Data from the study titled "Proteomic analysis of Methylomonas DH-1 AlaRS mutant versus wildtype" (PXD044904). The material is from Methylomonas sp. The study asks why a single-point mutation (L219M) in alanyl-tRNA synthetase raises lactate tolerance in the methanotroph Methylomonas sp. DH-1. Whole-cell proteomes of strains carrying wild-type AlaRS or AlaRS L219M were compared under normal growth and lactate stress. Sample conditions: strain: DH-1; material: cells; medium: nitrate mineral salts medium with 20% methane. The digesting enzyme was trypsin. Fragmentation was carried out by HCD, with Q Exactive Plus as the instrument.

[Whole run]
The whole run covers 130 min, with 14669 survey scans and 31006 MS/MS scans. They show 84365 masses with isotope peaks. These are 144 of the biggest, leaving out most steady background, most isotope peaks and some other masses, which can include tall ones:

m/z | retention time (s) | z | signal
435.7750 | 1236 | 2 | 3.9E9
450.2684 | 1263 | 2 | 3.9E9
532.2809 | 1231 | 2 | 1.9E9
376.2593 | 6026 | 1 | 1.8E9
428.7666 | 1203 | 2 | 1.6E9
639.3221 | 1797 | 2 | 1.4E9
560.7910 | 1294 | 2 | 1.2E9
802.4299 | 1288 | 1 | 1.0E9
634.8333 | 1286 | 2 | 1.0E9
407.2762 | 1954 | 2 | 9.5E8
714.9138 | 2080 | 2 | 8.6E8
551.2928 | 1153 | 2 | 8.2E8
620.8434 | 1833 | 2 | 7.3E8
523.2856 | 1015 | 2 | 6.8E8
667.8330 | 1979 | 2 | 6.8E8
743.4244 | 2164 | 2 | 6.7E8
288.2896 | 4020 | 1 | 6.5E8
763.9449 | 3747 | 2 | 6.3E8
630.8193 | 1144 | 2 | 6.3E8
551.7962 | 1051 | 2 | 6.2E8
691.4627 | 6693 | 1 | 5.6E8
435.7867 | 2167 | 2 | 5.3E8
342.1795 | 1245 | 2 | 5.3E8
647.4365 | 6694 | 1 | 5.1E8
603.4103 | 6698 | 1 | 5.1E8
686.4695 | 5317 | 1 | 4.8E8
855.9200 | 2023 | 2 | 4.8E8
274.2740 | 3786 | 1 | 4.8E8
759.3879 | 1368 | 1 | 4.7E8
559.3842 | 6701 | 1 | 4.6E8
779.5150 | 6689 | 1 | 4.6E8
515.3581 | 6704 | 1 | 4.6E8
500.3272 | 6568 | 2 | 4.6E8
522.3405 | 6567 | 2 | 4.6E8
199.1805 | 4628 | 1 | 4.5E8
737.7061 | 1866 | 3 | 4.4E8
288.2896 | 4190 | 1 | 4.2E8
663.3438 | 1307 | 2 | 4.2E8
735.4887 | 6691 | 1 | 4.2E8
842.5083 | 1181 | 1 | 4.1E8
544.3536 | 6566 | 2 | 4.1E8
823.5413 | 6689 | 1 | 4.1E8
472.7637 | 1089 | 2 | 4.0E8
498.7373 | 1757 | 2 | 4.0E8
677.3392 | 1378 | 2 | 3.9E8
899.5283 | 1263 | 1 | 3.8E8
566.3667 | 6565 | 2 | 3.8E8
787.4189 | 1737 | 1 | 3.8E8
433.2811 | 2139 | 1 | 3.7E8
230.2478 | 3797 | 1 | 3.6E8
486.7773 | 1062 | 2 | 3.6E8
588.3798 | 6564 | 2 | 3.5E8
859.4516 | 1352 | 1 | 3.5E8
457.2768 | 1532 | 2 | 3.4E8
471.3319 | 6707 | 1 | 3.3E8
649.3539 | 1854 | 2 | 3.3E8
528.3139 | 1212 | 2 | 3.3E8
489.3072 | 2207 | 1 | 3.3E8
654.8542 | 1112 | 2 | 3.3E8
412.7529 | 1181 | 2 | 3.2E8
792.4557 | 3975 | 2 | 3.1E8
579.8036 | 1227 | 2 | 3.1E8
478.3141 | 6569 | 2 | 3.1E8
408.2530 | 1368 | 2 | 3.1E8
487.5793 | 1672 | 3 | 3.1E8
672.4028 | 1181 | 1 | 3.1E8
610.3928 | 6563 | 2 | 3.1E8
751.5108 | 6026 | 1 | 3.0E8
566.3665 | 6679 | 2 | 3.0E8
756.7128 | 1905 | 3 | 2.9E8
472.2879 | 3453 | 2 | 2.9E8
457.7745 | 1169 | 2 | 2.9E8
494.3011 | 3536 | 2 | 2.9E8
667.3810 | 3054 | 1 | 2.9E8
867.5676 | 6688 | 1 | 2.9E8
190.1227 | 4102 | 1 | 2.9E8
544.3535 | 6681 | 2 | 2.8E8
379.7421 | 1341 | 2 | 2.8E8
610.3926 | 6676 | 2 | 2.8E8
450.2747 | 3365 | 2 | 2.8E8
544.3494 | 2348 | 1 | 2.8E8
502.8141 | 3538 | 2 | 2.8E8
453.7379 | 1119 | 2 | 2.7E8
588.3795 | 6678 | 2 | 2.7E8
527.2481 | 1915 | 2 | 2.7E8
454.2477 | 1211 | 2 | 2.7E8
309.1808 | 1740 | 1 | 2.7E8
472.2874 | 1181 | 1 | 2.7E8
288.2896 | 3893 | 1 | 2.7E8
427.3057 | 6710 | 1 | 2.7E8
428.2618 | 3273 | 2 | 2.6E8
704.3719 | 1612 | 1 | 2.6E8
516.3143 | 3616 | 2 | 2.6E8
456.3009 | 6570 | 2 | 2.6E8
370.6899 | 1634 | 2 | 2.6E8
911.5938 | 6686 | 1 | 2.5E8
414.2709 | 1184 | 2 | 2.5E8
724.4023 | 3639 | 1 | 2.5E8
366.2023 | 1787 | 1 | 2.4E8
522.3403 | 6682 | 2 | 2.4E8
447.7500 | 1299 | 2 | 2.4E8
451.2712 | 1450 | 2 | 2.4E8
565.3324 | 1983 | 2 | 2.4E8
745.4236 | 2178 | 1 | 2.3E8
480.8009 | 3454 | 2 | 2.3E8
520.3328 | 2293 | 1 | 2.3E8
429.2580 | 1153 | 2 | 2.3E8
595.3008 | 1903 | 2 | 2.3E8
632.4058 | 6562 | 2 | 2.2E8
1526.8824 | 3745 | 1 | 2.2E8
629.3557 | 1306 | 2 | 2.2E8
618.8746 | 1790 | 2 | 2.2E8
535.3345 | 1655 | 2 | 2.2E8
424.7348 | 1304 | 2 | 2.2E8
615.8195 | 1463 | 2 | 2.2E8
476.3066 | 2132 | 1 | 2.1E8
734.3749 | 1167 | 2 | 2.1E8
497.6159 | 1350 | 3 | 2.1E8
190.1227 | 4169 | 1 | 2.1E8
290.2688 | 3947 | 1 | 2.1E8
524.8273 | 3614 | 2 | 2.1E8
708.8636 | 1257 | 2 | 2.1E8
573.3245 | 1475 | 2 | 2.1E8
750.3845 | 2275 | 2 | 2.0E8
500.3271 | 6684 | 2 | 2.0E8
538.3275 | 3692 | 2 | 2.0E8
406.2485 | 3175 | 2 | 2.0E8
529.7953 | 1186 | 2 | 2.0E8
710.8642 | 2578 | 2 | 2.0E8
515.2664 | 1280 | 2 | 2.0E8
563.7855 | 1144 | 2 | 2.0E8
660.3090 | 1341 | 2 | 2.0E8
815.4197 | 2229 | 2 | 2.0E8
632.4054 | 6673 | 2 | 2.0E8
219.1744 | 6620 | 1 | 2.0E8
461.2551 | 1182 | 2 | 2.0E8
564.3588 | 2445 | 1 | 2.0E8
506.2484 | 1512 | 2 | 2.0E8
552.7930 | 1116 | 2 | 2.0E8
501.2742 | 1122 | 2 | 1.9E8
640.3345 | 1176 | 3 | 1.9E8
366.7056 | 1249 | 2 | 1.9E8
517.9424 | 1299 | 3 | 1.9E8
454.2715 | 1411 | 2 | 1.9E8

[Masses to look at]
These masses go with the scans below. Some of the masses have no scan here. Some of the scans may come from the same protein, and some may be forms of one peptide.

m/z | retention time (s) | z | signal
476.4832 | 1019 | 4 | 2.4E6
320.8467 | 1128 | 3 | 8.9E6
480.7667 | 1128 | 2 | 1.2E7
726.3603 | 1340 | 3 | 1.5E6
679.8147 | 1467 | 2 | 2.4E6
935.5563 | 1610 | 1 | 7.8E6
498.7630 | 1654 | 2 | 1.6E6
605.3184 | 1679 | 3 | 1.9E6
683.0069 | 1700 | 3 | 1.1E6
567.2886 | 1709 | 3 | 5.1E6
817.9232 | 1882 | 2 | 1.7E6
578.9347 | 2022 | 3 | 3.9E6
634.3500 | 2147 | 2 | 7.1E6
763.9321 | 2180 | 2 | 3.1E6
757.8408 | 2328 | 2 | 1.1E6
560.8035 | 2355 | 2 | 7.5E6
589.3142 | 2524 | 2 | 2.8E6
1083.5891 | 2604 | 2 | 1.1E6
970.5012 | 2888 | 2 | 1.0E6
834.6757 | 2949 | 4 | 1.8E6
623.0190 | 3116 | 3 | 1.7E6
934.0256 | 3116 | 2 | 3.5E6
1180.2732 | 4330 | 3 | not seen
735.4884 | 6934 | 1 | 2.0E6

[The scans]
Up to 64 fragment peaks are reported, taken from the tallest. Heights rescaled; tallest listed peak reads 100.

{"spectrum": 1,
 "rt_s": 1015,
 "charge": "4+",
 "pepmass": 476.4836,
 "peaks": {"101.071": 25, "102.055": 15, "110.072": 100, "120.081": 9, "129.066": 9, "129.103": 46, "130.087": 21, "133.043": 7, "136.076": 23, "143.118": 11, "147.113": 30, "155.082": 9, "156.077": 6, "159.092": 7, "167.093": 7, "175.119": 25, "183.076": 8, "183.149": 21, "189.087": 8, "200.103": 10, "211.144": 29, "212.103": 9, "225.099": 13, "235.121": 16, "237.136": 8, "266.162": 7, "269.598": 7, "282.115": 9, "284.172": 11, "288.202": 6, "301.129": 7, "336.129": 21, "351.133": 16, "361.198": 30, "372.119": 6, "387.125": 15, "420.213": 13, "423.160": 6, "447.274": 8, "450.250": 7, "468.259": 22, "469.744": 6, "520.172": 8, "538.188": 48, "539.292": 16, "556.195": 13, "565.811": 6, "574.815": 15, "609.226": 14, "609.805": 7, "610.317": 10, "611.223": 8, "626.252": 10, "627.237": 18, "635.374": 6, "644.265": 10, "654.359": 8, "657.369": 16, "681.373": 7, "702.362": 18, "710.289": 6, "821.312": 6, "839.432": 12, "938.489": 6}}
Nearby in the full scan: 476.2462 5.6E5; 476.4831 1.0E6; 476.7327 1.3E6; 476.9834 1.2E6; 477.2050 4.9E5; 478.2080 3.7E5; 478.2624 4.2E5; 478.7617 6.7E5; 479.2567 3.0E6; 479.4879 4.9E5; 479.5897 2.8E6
Fragment ions:
147.113: y1 +K
284.172: y2 +H
468.259: y4 +PS
539.292: y5 +A
702.362: y6 +Y
839.432: y7 +H
420.213: y7++
938.489: y8 +V
469.744: y8++
574.815: y10++ +PL
556.195: b5
627.237: b6 +A
129.103: y1-H2O
130.087: y1-NH3
266.162: y2-H2O
450.250: y4-H2O
565.811: y10-H2O++
336.129: b3-H2O
423.160: b4-H2O
538.188: b5-H2O
269.598: b5-H2O++
609.226: b6-H2O
102.055: a1
189.087: a2
183.149: internal PL-CO
200.103: internal AQ
211.144: internal PL
225.099: internal SH
237.136: internal VH
301.129: internal HY
447.274: internal PLVH
681.373: internal PLVHYA
101.071: Imm-Q
110.072: Imm-H
136.076: Imm-Y
Sequence: ESHSDAQPLVHYAPSHK
ID confidence: 99%
Source protein: Cobyric acid synthase (A1356_10495, A0A177MXR6, Methylomonas koyamae)

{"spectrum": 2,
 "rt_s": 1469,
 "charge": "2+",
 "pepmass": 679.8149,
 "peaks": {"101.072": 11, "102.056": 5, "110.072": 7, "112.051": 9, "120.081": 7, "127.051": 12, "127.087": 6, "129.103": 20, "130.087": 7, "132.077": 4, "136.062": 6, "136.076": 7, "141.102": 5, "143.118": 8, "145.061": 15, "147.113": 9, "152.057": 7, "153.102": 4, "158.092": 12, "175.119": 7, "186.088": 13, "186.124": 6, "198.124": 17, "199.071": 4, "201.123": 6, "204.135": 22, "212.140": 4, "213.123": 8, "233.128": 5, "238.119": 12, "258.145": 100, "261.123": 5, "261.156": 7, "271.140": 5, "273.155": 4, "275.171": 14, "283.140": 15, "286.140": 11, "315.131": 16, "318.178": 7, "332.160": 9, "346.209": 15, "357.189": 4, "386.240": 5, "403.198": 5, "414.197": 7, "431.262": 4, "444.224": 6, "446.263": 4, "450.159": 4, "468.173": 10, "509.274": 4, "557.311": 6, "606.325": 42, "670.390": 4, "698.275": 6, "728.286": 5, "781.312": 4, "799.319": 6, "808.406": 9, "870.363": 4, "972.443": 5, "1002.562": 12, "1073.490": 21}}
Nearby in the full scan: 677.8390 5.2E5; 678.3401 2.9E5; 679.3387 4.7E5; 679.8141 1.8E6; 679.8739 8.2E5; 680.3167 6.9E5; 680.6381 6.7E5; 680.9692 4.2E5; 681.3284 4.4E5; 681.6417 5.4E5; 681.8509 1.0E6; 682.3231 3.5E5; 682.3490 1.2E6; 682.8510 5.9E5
Fragment ions: no assignments
Sequence: unassigned

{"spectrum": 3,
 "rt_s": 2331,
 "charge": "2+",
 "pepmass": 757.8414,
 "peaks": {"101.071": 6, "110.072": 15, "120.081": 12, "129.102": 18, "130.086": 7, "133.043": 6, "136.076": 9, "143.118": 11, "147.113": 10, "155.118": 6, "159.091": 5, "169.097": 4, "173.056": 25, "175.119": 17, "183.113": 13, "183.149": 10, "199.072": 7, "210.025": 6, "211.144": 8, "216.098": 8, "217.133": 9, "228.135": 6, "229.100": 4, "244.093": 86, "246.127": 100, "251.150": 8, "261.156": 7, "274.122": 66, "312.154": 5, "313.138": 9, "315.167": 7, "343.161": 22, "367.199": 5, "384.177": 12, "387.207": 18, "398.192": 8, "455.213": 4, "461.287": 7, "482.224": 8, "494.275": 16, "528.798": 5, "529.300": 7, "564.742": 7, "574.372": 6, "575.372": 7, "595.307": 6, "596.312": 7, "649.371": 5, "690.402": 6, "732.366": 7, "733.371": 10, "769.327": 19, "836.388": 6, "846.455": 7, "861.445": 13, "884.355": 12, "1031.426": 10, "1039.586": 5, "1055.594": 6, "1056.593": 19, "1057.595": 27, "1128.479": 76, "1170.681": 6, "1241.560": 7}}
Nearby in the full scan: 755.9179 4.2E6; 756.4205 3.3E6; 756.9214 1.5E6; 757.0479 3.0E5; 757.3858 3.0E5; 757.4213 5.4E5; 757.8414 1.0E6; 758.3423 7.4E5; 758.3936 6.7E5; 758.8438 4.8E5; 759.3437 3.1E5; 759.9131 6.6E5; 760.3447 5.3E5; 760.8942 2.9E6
Fragment ions:
175.119: y1 +R
494.275: y4 +TFA
769.327: y6 +C(cam)D
884.355: y7 +D
1031.426: y8 +F
1128.479: y9 +P
564.742: y9++
1241.560: y10 +I
274.122: b2 +C(cam)L
387.207: b3 +I
133.043: a1
246.127: a2
183.149: internal IP-CO
211.144: internal IP
120.081: Imm-F
Sequence: C(cam)LIPFDC(cam)DTFAR
ID confidence: 99%
Source protein: Cobyric acid synthase (A1356_10495, A0A177MXR6, Methylomonas koyamae)

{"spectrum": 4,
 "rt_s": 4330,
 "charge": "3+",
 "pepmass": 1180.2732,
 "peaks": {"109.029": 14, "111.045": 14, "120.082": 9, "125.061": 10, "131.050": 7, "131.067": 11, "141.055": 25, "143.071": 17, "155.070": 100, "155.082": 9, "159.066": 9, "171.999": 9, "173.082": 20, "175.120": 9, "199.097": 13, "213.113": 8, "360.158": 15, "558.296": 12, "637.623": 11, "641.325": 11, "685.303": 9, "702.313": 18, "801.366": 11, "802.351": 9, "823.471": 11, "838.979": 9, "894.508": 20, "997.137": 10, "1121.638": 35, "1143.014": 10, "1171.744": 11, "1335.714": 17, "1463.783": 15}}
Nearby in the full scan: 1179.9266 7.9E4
Fragment ions:
175.120: y1 +R
823.471: y7
894.508: y8 +A
1121.638: y11 +GGL
1463.783: y14 +QDV
702.313: b6
360.158: internal DPF
558.296: internal PFDVV
120.082: Imm-F
Sequence: QDPFDVVTISEVLETTGELQDVGGLAYLSTLAR picked at isotope +2
ID confidence: 60%
Other possibilities: QDPFDVVTLSEVLETTGELQDVGGLAYLSTLAR picked at isotope +2, 30%
I/L variants: identical fragment masses.
Source protein: Replicative DNA helicase (A1356_21190, A0AA91D9F4, Methylomonas koyamae)

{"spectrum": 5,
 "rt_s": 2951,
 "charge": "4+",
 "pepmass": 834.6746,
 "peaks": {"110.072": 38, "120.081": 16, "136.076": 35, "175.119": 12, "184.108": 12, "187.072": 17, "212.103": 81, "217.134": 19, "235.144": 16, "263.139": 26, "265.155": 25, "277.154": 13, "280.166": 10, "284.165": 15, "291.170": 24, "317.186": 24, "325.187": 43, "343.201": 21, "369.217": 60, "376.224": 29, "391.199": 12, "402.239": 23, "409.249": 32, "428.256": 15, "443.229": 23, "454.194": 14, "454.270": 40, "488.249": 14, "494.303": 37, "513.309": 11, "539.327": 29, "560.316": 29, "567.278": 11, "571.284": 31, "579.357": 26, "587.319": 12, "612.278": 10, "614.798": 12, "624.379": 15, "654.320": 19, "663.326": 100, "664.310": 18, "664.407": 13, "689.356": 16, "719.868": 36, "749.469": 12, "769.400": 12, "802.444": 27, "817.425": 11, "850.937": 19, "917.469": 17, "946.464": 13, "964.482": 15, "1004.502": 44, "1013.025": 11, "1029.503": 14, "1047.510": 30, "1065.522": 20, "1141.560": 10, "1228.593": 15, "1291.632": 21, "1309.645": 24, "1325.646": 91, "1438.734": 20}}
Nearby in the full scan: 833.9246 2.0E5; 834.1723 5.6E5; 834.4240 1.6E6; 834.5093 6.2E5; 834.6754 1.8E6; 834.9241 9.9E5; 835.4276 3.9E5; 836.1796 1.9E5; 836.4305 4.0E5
Fragment ions:
175.119: y1 +R
560.316: y5
689.356: y6 +E
802.444: y7 +L
917.469: y8 +D
1004.502: y9 +S
1141.560: y10 +H
571.284: y10++
1228.593: y11 +S
614.798: y11++
1325.646: y12 +P
663.326: y12++
1438.734: y13 +L
719.868: y13++
769.400: y14++ +V
850.937: y15++ +Y
1013.025: y18++ +PNL
187.072: b2 +EG
964.482: b9
1065.522: b10 +T
1309.645: b12 +PF
654.320: y12-H2O++
454.194: b5-H2O
567.278: b6-H2O
946.464: b9-H2O
1047.510: b10-H2O
1291.632: b12-H2O
184.108: internal PN-CO
212.103: internal PN
235.144: internal YV-CO
263.139: internal YV
277.154: internal LY
325.187: internal PNL
376.224: internal LYV
391.199: internal NLY
443.229: internal TPFP
488.249: internal PNLY
587.319: internal PNLYV
110.072: Imm-H
120.081: Imm-F
136.076: Imm-Y
Sequence: EGLDGLIHETPFPNLYVLPSHSDLEGLQSR picked at isotope +2
ID confidence: 99%
Source protein: Cobyric acid synthase (A1356_10495, A0A177MXR6, Methylomonas koyamae)

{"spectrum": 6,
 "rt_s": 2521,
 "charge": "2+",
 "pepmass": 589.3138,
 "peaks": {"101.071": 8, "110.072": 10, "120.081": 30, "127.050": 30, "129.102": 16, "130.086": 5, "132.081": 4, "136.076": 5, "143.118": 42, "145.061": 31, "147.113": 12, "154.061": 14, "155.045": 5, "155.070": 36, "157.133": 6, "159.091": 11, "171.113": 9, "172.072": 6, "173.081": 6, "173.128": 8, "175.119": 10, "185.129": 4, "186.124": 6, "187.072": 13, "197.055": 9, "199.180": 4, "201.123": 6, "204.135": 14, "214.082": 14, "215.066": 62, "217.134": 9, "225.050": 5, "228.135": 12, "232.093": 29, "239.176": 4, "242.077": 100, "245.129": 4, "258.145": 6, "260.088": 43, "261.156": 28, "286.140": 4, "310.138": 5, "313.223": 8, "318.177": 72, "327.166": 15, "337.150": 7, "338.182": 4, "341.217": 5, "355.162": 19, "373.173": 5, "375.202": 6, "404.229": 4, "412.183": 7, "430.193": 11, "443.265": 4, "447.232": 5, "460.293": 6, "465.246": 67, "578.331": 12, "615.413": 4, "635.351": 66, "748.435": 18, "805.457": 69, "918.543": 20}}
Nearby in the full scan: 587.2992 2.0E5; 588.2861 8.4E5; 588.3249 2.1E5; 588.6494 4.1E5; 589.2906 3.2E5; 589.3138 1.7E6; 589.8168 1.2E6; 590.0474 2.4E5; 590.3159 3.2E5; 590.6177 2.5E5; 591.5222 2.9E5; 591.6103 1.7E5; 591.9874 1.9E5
Fragment ions:
147.113: y1 +K
204.135: y2 +G
261.156: y3 +G
318.177: y4 +G
465.246: y5 +F
578.331: y6 +L
635.351: y7 +G
748.435: y8 +L
805.457: y9 +G
918.543: y10 +L
260.088: b2 +(cam)-DS
373.173: b3 +L
430.193: b4 +G
129.102: y1-H2O
130.086: y1-NH3
186.124: y2-H2O
242.077: b2-H2O
355.162: b3-H2O
412.183: b4-H2O
145.061: a1
232.093: a2
143.118: internal LG-CO
171.113: internal LG
172.072: internal GGG
173.128: internal SL-CO
201.123: internal SL
228.135: internal GLG
258.145: internal SLG
341.217: internal LGLG
375.202: internal GLFG
120.081: Imm-F
Sequence: (cam)-DSLGLGLFGGGK
ID confidence: 55%
Other possibilities: D(cam)SLGLGLFGGGK, 10%; anything else, 35%
Same sequence; the site is what is uncertain.
Source protein: Cobyric acid synthase (A1356_10495, A0A177MXR6, Methylomonas koyamae), if the peptide is right

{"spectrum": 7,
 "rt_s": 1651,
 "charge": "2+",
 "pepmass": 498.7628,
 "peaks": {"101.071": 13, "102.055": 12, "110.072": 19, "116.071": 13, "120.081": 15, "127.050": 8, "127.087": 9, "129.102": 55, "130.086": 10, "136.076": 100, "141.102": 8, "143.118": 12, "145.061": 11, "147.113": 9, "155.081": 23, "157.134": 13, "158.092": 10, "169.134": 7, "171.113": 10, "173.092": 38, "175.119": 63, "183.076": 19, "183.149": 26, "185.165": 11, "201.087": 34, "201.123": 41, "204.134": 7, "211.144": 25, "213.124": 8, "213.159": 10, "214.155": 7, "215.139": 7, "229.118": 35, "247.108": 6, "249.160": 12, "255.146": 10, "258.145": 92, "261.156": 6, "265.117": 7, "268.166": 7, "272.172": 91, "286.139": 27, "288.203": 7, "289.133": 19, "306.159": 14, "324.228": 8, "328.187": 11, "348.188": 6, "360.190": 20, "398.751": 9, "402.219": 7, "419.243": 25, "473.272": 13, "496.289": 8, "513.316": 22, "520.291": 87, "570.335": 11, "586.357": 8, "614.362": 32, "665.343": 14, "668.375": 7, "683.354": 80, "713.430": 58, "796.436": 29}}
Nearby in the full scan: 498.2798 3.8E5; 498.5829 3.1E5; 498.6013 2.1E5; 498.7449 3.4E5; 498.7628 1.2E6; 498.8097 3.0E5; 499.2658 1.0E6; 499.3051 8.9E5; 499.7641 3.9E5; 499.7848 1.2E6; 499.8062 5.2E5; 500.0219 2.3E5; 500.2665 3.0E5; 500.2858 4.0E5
Fragment ions:
175.119: y1 +R
306.159: y2 +M
419.243: y3 +L
520.291: y4 +T
683.354: y5 +Y
796.436: y6 +L
201.087: b2 +EA
158.092: y1-NH3
289.133: y2-NH3
402.219: y3-NH3
665.343: y5-H2O
183.076: b2-H2O
102.055: a1
173.092: a2
136.076: Imm-Y
Sequence: EALYTLMR
ID confidence: 99%
Source protein: Cobyric acid synthase (A1356_10495, A0A177MXR6, Methylomonas koyamae)

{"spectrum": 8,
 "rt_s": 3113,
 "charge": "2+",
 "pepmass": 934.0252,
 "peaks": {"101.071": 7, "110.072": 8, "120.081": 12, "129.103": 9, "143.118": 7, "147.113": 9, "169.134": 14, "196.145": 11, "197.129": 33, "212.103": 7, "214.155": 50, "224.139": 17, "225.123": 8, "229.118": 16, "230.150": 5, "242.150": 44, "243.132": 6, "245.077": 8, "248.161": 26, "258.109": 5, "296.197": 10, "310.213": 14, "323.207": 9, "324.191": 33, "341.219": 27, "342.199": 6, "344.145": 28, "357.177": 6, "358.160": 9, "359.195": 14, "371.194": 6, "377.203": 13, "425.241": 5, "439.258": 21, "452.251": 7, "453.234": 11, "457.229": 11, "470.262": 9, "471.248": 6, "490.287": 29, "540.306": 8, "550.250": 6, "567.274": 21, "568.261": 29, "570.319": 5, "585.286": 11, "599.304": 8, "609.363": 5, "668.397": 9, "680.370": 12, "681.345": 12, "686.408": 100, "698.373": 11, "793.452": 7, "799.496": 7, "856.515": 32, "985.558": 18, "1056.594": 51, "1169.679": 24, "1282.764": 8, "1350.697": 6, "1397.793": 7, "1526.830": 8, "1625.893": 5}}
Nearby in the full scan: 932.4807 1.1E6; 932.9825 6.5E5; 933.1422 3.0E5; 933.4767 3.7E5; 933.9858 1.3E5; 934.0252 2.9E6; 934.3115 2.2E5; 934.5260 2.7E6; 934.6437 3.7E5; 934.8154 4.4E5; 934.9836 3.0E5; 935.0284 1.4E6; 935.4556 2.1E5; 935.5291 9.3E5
Fragment ions:
147.113: y1 +K
248.161: y2 +T
377.203: y3 +E
490.287: y4 +L
686.408: y6 +PV
799.496: y7 +L
856.515: y8 +G
985.558: y9 +E
1056.594: y10 +A
1169.679: y11 +I
1282.764: y12 +L
1397.793: y13 +D
1526.830: y14 +E
1625.893: y15 +V
242.150: b2 +QL
341.219: b3 +V
470.262: b4 +E
585.286: b5 +D
698.373: b6 +L
129.103: y1-H2O
230.150: y2-H2O
359.195: y3-H2O
668.397: y6-H2O
224.139: b2-H2O
225.123: b2-NH3
323.207: b3-H2O
324.191: b3-NH3
452.251: b4-H2O
453.234: b4-NH3
567.274: b5-H2O
568.261: b5-NH3
681.345: b6-NH3
793.452: b7-H2O
101.071: a1
214.155: a2
169.134: internal PV-CO
197.129: internal PV
229.118: internal VE
243.132: internal LE
245.077: internal ED
258.109: internal AEG
310.213: internal LPV
344.145: internal VED
358.160: internal EDL
371.194: internal IAEG
439.258: internal PVLE
457.229: internal LVED
471.248: internal EDLI
540.306: internal PVLET
Sequence: QLVEDLIAEGLPVLETK
ID confidence: 99%
Source protein: Cobyric acid synthase (A1356_10495, A0A177MXR6, Methylomonas koyamae)

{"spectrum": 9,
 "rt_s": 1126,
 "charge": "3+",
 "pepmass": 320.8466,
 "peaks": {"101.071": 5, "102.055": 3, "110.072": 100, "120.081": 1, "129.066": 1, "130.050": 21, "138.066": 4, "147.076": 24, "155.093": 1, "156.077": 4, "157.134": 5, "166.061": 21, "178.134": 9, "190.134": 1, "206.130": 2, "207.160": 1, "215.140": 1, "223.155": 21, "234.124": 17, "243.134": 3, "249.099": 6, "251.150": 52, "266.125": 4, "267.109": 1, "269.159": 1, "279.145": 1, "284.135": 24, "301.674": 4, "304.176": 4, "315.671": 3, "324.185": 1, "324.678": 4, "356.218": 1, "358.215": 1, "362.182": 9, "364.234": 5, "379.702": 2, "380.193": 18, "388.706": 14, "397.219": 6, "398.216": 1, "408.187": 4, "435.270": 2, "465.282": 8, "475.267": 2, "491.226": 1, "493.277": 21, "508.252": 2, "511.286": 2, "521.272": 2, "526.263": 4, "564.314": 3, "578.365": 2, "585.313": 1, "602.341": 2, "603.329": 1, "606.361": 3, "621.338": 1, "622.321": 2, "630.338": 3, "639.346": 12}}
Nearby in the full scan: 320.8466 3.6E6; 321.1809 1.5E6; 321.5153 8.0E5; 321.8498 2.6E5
Fragment ions:
147.076: y1 +Q
284.135: y2 +H
397.219: y3 +I
526.263: y4 +E
639.346: y5 +L
388.706: y6++ +H
435.270: b4
564.314: b5 +E
129.066: y1-H2O
130.050: y1-NH3
266.125: y2-H2O
267.109: y2-NH3
380.193: y3-NH3
508.252: y4-H2O
621.338: y5-H2O
622.321: y5-NH3
379.702: y6-H2O++
304.176: b3-H2O
157.134: a2
215.140: internal LE-CO
223.155: internal LH-CO
243.134: internal LE
251.150: internal LH
356.218: internal LEI
364.234: internal LHL
493.277: internal LHLE
101.071: Imm-Q
102.055: Imm-E
110.072: Imm-H
Sequence: ALHLEIHQ
ID confidence: 99%
Source protein: Cobyric acid synthase (A1356_10495, A0A177MXR6, Methylomonas koyamae)

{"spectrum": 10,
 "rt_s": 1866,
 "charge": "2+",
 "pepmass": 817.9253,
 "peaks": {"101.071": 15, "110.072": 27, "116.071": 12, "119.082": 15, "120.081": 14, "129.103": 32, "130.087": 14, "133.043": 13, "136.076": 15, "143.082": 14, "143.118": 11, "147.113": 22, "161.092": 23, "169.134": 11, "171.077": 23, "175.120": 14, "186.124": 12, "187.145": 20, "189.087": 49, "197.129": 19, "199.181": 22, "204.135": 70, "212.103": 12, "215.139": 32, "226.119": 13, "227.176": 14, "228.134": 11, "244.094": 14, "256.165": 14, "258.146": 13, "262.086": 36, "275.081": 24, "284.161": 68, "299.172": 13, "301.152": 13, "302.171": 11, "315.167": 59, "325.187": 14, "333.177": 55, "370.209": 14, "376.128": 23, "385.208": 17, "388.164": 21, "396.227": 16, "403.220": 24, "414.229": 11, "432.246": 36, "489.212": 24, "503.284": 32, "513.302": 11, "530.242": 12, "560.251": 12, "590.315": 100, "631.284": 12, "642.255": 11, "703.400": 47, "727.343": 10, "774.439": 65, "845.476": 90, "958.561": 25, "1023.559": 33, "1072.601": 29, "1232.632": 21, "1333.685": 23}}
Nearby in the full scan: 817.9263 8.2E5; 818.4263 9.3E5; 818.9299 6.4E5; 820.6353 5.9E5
Fragment ions:
147.113: y1 +K
204.135: y2 +G
333.177: y3 +E
432.246: y4 +V
503.284: y5 +A
590.315: y6 +S
703.400: y7 +I
774.439: y8 +A
845.476: y9 +A
958.561: y10 +L
1072.601: y11 +N
1232.632: y12 +C(cam)
1333.685: y13 +T
189.087: b2 +ST
302.171: b3 +I
403.220: b4 +T
129.103: y1-H2O
130.087: y1-NH3
186.124: y2-H2O
315.167: y3-H2O
171.077: b2-H2O
284.161: b3-H2O
385.208: b4-H2O
161.092: a2
143.082: internal AA
187.145: internal TI-CO
197.129: internal TI-H2O
215.139: internal TI
228.134: internal NL
256.165: internal LAA
258.146: internal SAV
262.086: internal TC(cam)
275.081: internal C(cam)N
299.172: internal NLA
370.209: internal NLAA
376.128: internal TC(cam)N
388.164: internal C(cam)NL
489.212: internal ITC(cam)N
133.043: Imm-C(cam)
Sequence: STITC(cam)NLAAISAVEGK
ID confidence: 99%
Source protein: Cobyric acid synthase (A1356_10495, A0A177MXR6, Methylomonas koyamae)

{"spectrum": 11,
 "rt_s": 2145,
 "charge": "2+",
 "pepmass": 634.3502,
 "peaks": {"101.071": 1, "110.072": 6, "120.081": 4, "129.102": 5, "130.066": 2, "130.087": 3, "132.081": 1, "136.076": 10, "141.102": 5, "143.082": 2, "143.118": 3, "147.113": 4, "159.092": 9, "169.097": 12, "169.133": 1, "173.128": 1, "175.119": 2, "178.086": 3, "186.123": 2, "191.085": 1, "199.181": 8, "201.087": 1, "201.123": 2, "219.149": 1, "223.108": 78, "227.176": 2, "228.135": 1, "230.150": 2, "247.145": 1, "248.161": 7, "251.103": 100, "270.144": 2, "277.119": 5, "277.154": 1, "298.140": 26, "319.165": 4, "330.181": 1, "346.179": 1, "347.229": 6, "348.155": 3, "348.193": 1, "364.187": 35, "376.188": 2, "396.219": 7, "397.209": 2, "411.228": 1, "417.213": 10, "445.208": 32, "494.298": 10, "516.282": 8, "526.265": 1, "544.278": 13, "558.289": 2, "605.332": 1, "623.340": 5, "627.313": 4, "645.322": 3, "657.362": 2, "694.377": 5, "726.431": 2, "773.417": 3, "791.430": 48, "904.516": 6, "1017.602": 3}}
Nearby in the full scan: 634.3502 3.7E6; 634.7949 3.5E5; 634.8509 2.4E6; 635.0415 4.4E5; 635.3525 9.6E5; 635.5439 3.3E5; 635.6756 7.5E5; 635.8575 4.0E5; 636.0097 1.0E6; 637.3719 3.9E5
Fragment ions:
147.113: y1 +K
248.161: y2 +T
347.229: y3 +V
494.298: y4 +F
623.340: y5 +E
694.377: y6 +A
791.430: y7 +P
396.219: y7++
904.516: y8 +I
1017.602: y9 +L
251.103: b2 +SY
364.187: b3 +L
129.102: y1-H2O
130.087: y1-NH3
230.150: y2-H2O
605.332: y5-H2O
773.417: y7-H2O
346.179: b3-H2O
223.108: a2
141.102: internal PA-CO
169.097: internal PA
173.128: internal VT-CO
199.181: internal LI-CO
201.087: internal AE
201.123: internal VT
219.149: internal FV-CO
227.176: internal LI
247.145: internal FV
277.119: internal EF
277.154: internal YL
298.140: internal PAE
330.181: internal FVT-H2O
348.155: internal AEF
348.193: internal FVT
376.188: internal EFV
445.208: internal PAEF
544.278: internal PAEFV
645.322: internal PAEFVT
120.081: Imm-F
136.076: Imm-Y
Sequence: SYLIPAEFVTK
ID confidence: 99%
Source protein: Formate/nitrite transporter (EDE11_11922, A0ABY2CM25, Methylomonas methanica)

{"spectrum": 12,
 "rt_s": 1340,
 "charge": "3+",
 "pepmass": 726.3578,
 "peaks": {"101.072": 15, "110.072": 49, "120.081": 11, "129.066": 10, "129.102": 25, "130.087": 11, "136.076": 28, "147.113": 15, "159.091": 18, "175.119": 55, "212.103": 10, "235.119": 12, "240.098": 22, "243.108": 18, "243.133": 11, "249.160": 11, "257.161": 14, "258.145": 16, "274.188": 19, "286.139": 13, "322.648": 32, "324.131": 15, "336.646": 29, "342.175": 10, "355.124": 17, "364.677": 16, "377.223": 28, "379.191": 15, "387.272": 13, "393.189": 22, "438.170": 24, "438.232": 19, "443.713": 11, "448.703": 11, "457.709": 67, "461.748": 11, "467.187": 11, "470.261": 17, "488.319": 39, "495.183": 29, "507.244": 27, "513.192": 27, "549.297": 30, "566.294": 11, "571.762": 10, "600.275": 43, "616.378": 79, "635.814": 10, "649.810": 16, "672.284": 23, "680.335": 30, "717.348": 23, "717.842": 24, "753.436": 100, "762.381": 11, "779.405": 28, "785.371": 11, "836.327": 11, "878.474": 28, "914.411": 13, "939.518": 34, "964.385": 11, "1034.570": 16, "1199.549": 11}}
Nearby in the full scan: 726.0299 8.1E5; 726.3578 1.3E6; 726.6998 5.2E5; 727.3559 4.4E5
Fragment ions:
147.113: y1 +K
438.232: y3 +YQ
566.294: y4 +Q
680.335: y5 +N
779.405: y6 +V
878.474: y7 +V
1034.570: y9 +GV
324.131: b3 +ADH
438.170: b4 +N
672.284: b6 +PH
336.646: b6++
785.371: b7 +L
393.189: b7++
914.411: b8 +E
457.709: b8++
507.244: b9++ +V
571.762: b10++ +E
1199.549: b11 +G
600.275: b11++
649.810: b12++ +V
129.102: y1-H2O
130.087: y1-NH3
257.161: y2-H2O
258.145: y2-NH3
762.381: y6-NH3
448.703: b8-H2O++
212.103: internal NP
235.119: internal PH
243.108: internal NQ
243.133: internal LE
286.139: internal VEG
342.175: internal VNQ
101.072: Imm-Q
110.072: Imm-H
136.076: Imm-Y
Sequence: ADHNPHLEVEGVVVNQYQK picked at isotope +1
ID confidence: 90%
Source protein: Cobyric acid synthase (A1356_10495, A0A177MXR6, Methylomonas koyamae)

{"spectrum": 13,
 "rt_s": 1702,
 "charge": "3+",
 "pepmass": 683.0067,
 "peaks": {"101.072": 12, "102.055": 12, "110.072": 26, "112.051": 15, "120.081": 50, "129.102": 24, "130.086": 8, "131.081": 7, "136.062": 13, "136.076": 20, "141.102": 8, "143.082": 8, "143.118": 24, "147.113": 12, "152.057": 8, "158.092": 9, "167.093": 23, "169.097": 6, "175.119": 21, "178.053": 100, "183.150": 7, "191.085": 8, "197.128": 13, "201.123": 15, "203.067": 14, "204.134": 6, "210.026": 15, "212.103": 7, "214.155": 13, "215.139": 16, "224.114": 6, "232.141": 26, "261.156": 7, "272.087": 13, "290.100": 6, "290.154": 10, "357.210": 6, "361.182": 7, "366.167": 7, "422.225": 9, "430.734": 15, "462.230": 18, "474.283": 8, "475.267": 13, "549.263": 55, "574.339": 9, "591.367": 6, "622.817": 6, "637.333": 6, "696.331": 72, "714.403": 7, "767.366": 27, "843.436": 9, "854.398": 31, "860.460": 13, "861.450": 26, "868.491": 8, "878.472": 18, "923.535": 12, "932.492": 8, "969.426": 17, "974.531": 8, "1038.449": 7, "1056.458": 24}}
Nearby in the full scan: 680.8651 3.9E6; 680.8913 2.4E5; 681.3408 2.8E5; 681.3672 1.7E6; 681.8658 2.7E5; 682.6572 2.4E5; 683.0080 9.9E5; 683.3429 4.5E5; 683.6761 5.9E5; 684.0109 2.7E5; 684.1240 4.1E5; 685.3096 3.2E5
Fragment ions:
175.119: y1 +R
232.141: y2 +G
361.182: y3 +E
462.230: y4 +T
549.263: y5 +S
696.331: y6 +F
767.366: y7 +A
854.398: y8 +S
969.426: y9 +D
1056.458: y10 +S
591.367: b5
878.472: b8 +GTE
158.092: y1-NH3
1038.449: y10-H2O
474.283: b4-H2O
475.267: b4-NH3
574.339: b5-NH3
860.460: b8-H2O
861.450: b8-NH3
430.734: b8-H2O++
974.531: b9-NH3
101.072: a1
214.155: a2
201.123: internal IS
203.067: internal SD
272.087: internal SDS-H2O
290.100: internal SDS
102.055: Imm-E
110.072: Imm-H
120.081: Imm-F
Sequence: QLIHVGTEISDSAFSTEGR
ID confidence: 99%
Source protein: Replicative DNA helicase (A1356_21190, A0AA91D9F4, Methylomonas koyamae)

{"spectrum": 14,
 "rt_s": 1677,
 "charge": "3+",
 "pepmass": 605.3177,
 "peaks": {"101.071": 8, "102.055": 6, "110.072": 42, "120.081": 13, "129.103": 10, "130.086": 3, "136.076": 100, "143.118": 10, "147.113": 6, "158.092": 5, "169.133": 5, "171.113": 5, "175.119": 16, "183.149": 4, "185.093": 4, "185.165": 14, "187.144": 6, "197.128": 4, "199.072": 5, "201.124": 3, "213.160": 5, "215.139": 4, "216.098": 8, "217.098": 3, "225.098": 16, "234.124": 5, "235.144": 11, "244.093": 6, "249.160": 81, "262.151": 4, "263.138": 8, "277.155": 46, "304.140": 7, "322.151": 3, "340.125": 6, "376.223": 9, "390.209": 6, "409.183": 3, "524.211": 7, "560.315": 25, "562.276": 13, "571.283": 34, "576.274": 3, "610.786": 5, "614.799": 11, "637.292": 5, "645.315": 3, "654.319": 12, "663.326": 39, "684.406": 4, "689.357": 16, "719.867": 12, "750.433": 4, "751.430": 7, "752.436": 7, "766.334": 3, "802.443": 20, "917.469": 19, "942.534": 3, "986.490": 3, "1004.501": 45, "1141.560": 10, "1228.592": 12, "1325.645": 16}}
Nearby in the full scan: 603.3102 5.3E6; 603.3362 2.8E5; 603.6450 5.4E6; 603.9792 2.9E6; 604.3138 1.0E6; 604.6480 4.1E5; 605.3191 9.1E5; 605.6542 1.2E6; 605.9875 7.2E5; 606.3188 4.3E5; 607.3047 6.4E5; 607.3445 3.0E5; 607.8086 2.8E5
Fragment ions:
175.119: y1 +R
262.151: y2 +S
390.209: y3 +Q
560.315: y5 +GL
689.357: y6 +E
802.443: y7 +L
917.469: y8 +D
1004.501: y9 +S
1141.560: y10 +H
571.283: y10++
1228.592: y11 +S
614.799: y11++
1325.645: y12 +P
663.326: y12++
719.867: y13++ +L
277.155: b2 +LY
376.223: b3 +V
158.092: y1-NH3
986.490: y9-H2O
562.276: y10-H2O++
654.319: y12-H2O++
249.160: a2
143.118: internal GL-CO
171.113: internal GL
185.093: internal PS
185.165: internal VL-CO
213.160: internal VL
216.098: internal QS
225.098: internal SH
235.144: internal YV-CO
263.138: internal YV
304.140: internal PSH-H2O
322.151: internal PSH
340.125: internal HSD
409.183: internal PSHS
524.211: internal PSHSD
637.292: internal PSHSDL
101.071: Imm-Q
102.055: Imm-E
110.072: Imm-H
136.076: Imm-Y
Sequence: LYVLPSHSDLEGLQSR
ID confidence: 99%
Source protein: Cobyric acid synthase (A1356_10495, A0A177MXR6, Methylomonas koyamae)

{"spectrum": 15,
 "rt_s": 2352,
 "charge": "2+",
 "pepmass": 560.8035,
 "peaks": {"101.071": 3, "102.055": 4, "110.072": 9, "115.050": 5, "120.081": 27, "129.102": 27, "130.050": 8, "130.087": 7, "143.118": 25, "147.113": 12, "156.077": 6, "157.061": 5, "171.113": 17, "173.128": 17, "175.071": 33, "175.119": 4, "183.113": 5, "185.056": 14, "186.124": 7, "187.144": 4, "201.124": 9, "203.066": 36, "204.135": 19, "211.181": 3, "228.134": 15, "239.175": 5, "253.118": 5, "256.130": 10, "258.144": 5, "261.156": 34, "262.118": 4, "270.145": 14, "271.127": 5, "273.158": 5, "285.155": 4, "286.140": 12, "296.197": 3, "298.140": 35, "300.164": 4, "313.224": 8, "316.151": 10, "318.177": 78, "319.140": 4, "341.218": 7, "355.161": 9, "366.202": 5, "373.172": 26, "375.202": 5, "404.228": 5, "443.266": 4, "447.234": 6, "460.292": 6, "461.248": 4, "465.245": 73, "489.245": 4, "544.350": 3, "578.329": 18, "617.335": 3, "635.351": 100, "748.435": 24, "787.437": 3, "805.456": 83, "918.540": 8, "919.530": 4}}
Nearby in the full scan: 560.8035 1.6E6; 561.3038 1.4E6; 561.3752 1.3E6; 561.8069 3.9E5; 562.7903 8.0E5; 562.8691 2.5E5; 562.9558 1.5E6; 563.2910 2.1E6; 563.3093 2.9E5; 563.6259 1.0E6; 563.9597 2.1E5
Fragment ions:
147.113: y1 +K
204.135: y2 +G
261.156: y3 +G
318.177: y4 +G
465.245: y5 +F
578.329: y6 +L
635.351: y7 +G
748.435: y8 +L
805.456: y9 +G
918.540: y10 +L
203.066: b2 +DS
316.151: b3 +L
373.172: b4 +G
129.102: y1-H2O
130.087: y1-NH3
186.124: y2-H2O
300.164: y4-H2O
185.056: b2-H2O
298.140: b3-H2O
355.161: b4-H2O
175.071: a2
115.050: internal GG
143.118: internal LG-CO
171.113: internal LG
173.128: internal SL-CO
183.113: internal SL-H2O
201.124: internal SL
228.134: internal GLG
258.144: internal SLG
262.118: internal FGG
319.140: internal FGGG
341.218: internal LGLG
375.202: internal GLFG
120.081: Imm-F
Sequence: DSLGLGLFGGGK
ID confidence: 99%
Source protein: Cobyric acid synthase (A1356_10495, A0A177MXR6, Methylomonas koyamae)

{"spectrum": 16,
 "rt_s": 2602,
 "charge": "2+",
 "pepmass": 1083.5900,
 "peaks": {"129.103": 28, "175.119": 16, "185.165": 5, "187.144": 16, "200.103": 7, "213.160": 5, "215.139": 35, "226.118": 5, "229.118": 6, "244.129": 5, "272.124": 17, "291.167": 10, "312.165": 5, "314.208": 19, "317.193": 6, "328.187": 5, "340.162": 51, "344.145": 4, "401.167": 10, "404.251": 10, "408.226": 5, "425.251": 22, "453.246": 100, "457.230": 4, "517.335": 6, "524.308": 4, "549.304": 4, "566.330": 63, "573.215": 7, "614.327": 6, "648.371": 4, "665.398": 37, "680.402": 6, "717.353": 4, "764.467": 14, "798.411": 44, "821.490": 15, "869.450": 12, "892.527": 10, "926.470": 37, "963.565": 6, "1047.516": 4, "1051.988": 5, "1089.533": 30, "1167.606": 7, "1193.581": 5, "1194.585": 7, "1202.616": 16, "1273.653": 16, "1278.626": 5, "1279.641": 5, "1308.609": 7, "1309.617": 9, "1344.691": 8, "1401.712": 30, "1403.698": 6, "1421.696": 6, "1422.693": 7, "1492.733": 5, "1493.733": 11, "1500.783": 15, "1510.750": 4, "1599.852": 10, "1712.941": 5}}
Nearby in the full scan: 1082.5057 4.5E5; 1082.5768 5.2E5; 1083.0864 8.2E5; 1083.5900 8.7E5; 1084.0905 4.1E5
Fragment ions:
291.167: y3 +GSK
404.251: y4 +L
517.335: y5 +L
680.402: y6 +Y
1167.606: y11
215.139: b2 +TL
314.208: b3 +V
129.103: y1-H2O
1278.626: y12-NH3
1492.733: y14-NH3
524.308: b5-H2O
187.144: a2
1279.641: y12-NH3 iso1
1493.733: y14-NH3 iso1
Sequence: TLVIDLDVQGNSTQYLLGSK picked at isotope +2
ID confidence: 65%
Other possibilities: TLVIDLDVQ(deam)GNSTQYLLGSK picked at isotope +1, 20%
A deamidated peptide is hard to tell from a heavier isotope of the unmodified one.
Source protein: Cobyric acid synthase (A1356_10495, A0A177MXR6, Methylomonas koyamae)

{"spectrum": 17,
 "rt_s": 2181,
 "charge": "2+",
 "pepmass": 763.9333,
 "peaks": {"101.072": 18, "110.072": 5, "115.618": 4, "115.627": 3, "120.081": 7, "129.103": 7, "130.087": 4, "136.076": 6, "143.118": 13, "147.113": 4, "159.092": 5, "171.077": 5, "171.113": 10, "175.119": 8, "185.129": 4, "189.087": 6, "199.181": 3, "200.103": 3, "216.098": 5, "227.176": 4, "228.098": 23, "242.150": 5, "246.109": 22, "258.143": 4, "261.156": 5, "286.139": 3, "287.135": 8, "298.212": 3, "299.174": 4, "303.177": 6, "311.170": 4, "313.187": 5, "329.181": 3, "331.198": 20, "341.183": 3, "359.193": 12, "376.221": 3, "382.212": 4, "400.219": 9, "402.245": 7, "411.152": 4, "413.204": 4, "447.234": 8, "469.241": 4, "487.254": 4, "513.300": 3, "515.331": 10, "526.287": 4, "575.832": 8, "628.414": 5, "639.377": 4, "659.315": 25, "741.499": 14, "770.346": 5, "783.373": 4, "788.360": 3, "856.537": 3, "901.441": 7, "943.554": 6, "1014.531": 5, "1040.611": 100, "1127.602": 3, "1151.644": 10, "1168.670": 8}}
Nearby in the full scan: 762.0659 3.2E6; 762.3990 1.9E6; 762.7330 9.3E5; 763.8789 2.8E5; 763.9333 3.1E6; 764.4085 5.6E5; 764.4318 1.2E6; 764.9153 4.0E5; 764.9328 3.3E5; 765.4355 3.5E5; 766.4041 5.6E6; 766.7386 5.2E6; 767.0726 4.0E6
Fragment ions:
175.119: y1 +R
303.177: y3 +AG
402.245: y4 +V
515.331: y5 +I
628.414: y6 +I
741.499: y7 +L
943.554: y9 +SD
1040.611: y10 +P
1168.670: y11 +Q
189.087: b2 +TS
246.109: b3 +G
359.193: b4 +L
487.254: b5 +Q
1151.644: y11-NH3
575.832: y11-H2O++
171.077: b2-H2O
228.098: b3-H2O
341.183: b4-H2O
469.241: b5-H2O
331.198: a4
143.118: internal GL-CO
171.113: internal GL
199.181: internal LI-CO
227.176: internal LI
242.150: internal LQ
258.143: internal SGL
299.174: internal GLQ
413.204: internal PSDL
526.287: internal PSDLI
639.377: internal PSDLII
101.072: Imm-Q
Sequence: TSGLQPSDLIIVAGR
ID confidence: 99%
Source protein: Replicative DNA helicase (A1356_21190, A0AA91D9F4, Methylomonas koyamae)

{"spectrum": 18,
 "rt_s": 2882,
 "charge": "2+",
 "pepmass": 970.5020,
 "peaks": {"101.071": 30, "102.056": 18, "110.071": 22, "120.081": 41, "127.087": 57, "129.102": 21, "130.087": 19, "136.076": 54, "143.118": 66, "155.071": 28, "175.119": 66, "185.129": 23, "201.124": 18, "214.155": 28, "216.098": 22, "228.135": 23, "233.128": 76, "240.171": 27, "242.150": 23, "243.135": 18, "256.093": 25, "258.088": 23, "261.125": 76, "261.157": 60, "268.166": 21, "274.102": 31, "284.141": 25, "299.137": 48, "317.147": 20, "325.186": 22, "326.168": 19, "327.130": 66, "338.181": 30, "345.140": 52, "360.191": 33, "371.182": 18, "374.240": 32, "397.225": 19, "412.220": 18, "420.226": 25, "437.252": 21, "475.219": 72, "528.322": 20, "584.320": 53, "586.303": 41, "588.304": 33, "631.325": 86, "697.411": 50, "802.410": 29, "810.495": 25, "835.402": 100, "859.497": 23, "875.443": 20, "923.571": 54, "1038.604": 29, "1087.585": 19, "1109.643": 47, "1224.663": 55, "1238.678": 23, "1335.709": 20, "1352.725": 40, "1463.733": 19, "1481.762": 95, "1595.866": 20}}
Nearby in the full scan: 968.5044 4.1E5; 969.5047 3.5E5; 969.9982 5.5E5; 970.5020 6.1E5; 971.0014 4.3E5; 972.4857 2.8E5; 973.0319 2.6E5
Fragment ions:
175.119: y1 +R
338.181: y2 +Y
437.252: y3 +V
584.320: y4 +F
697.411: y5 +I
810.495: y6 +I
923.571: y7 +L
1038.604: y8 +D
1109.643: y9 +A
1224.663: y10 +D
1352.725: y11 +Q
1481.762: y12 +E
274.102: b3 +ESG
345.140: b4 +A
420.226: y3-NH3
1335.709: y11-NH3
1463.733: y12-H2O
256.093: b3-H2O
327.130: b4-H2O
102.056: a1
317.147: a4
216.098: internal SGA
242.150: internal GAI
101.071: Imm-Q
120.081: Imm-F
136.076: Imm-Y
Sequence: ESGAIEQDADLIIFVYR picked at isotope +1
ID confidence: 90%
Source protein: Replicative DNA helicase (A1356_21190, A0AA91D9F4, Methylomonas koyamae)

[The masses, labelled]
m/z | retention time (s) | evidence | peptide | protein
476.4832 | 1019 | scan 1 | ESHSDAQPLVHYAPSHK | Cobyric acid synthase (A0A177MXR6)
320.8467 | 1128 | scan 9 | ALHLEIHQ | Cobyric acid synthase (A0A177MXR6)
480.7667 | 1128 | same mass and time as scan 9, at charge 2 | ALHLEIHQ | Cobyric acid synthase (A0A177MXR6)
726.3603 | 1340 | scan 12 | ADHNPHLEVEGVVVNQYQK picked at isotope +1 | Cobyric acid synthase (A0A177MXR6)
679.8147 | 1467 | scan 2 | not assigned | -
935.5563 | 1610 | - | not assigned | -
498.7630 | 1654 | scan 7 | EALYTLMR | Cobyric acid synthase (A0A177MXR6)
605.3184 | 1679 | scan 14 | LYVLPSHSDLEGLQSR | Cobyric acid synthase (A0A177MXR6)
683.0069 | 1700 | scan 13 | QLIHVGTEISDSAFSTEGR | Replicative DNA helicase (A0AA91D9F4)
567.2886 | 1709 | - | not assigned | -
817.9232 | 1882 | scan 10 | STITC(cam)NLAAISAVEGK | Cobyric acid synthase (A0A177MXR6)
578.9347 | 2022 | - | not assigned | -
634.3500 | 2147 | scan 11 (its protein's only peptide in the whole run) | SYLIPAEFVTK | Formate/nitrite transporter (A0ABY2CM25) (rests on one peptide)
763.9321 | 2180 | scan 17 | TSGLQPSDLIIVAGR | Replicative DNA helicase (A0AA91D9F4)
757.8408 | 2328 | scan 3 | C(cam)LIPFDC(cam)DTFAR | Cobyric acid synthase (A0A177MXR6)
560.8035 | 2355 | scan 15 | DSLGLGLFGGGK | Cobyric acid synthase (A0A177MXR6)
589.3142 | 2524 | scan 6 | (cam)-DSLGLGLFGGGK (uncertain) | Cobyric acid synthase (A0A177MXR6), if the peptide is right
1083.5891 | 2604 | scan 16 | TLVIDLDVQGNSTQYLLGSK picked at isotope +2 (uncertain) | Cobyric acid synthase (A0A177MXR6)
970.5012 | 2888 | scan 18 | ESGAIEQDADLIIFVYR picked at isotope +1 | Replicative DNA helicase (A0AA91D9F4)
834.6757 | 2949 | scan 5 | EGLDGLIHETPFPNLYVLPSHSDLEGLQSR picked at isotope +2 | Cobyric acid synthase (A0A177MXR6)
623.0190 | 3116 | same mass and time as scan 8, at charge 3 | QLVEDLIAEGLPVLETK | Cobyric acid synthase (A0A177MXR6)
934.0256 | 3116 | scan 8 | QLVEDLIAEGLPVLETK | Cobyric acid synthase (A0A177MXR6)
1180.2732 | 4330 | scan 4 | QDPFDVVTISEVLETTGELQDVGGLAYLSTLAR picked at isotope +2 (I or L uncertain) | Replicative DNA helicase (A0AA91D9F4)
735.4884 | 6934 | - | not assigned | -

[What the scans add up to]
- Scans 1, 3, 5, 7, 8, 9, 10, 12, 14, 15 and 16: 11 peptides of Cobyric acid synthase (A1356_10495, A0A177MXR6, Methylomonas koyamae). These scans cover residues 15-30, 32-51, 65-106, 151-170, 177-195, 202-218, 227-243 and 250-257 of its 257 residues. Scan 6 may belong here too.
- Scans 4, 13, 17 and 18: 4 peptides of Replicative DNA helicase (A1356_21190, A0AA91D9F4, Methylomonas koyamae). These scans cover residues 71-103, 126-144, 209-223 and 394-410 of its 464 residues.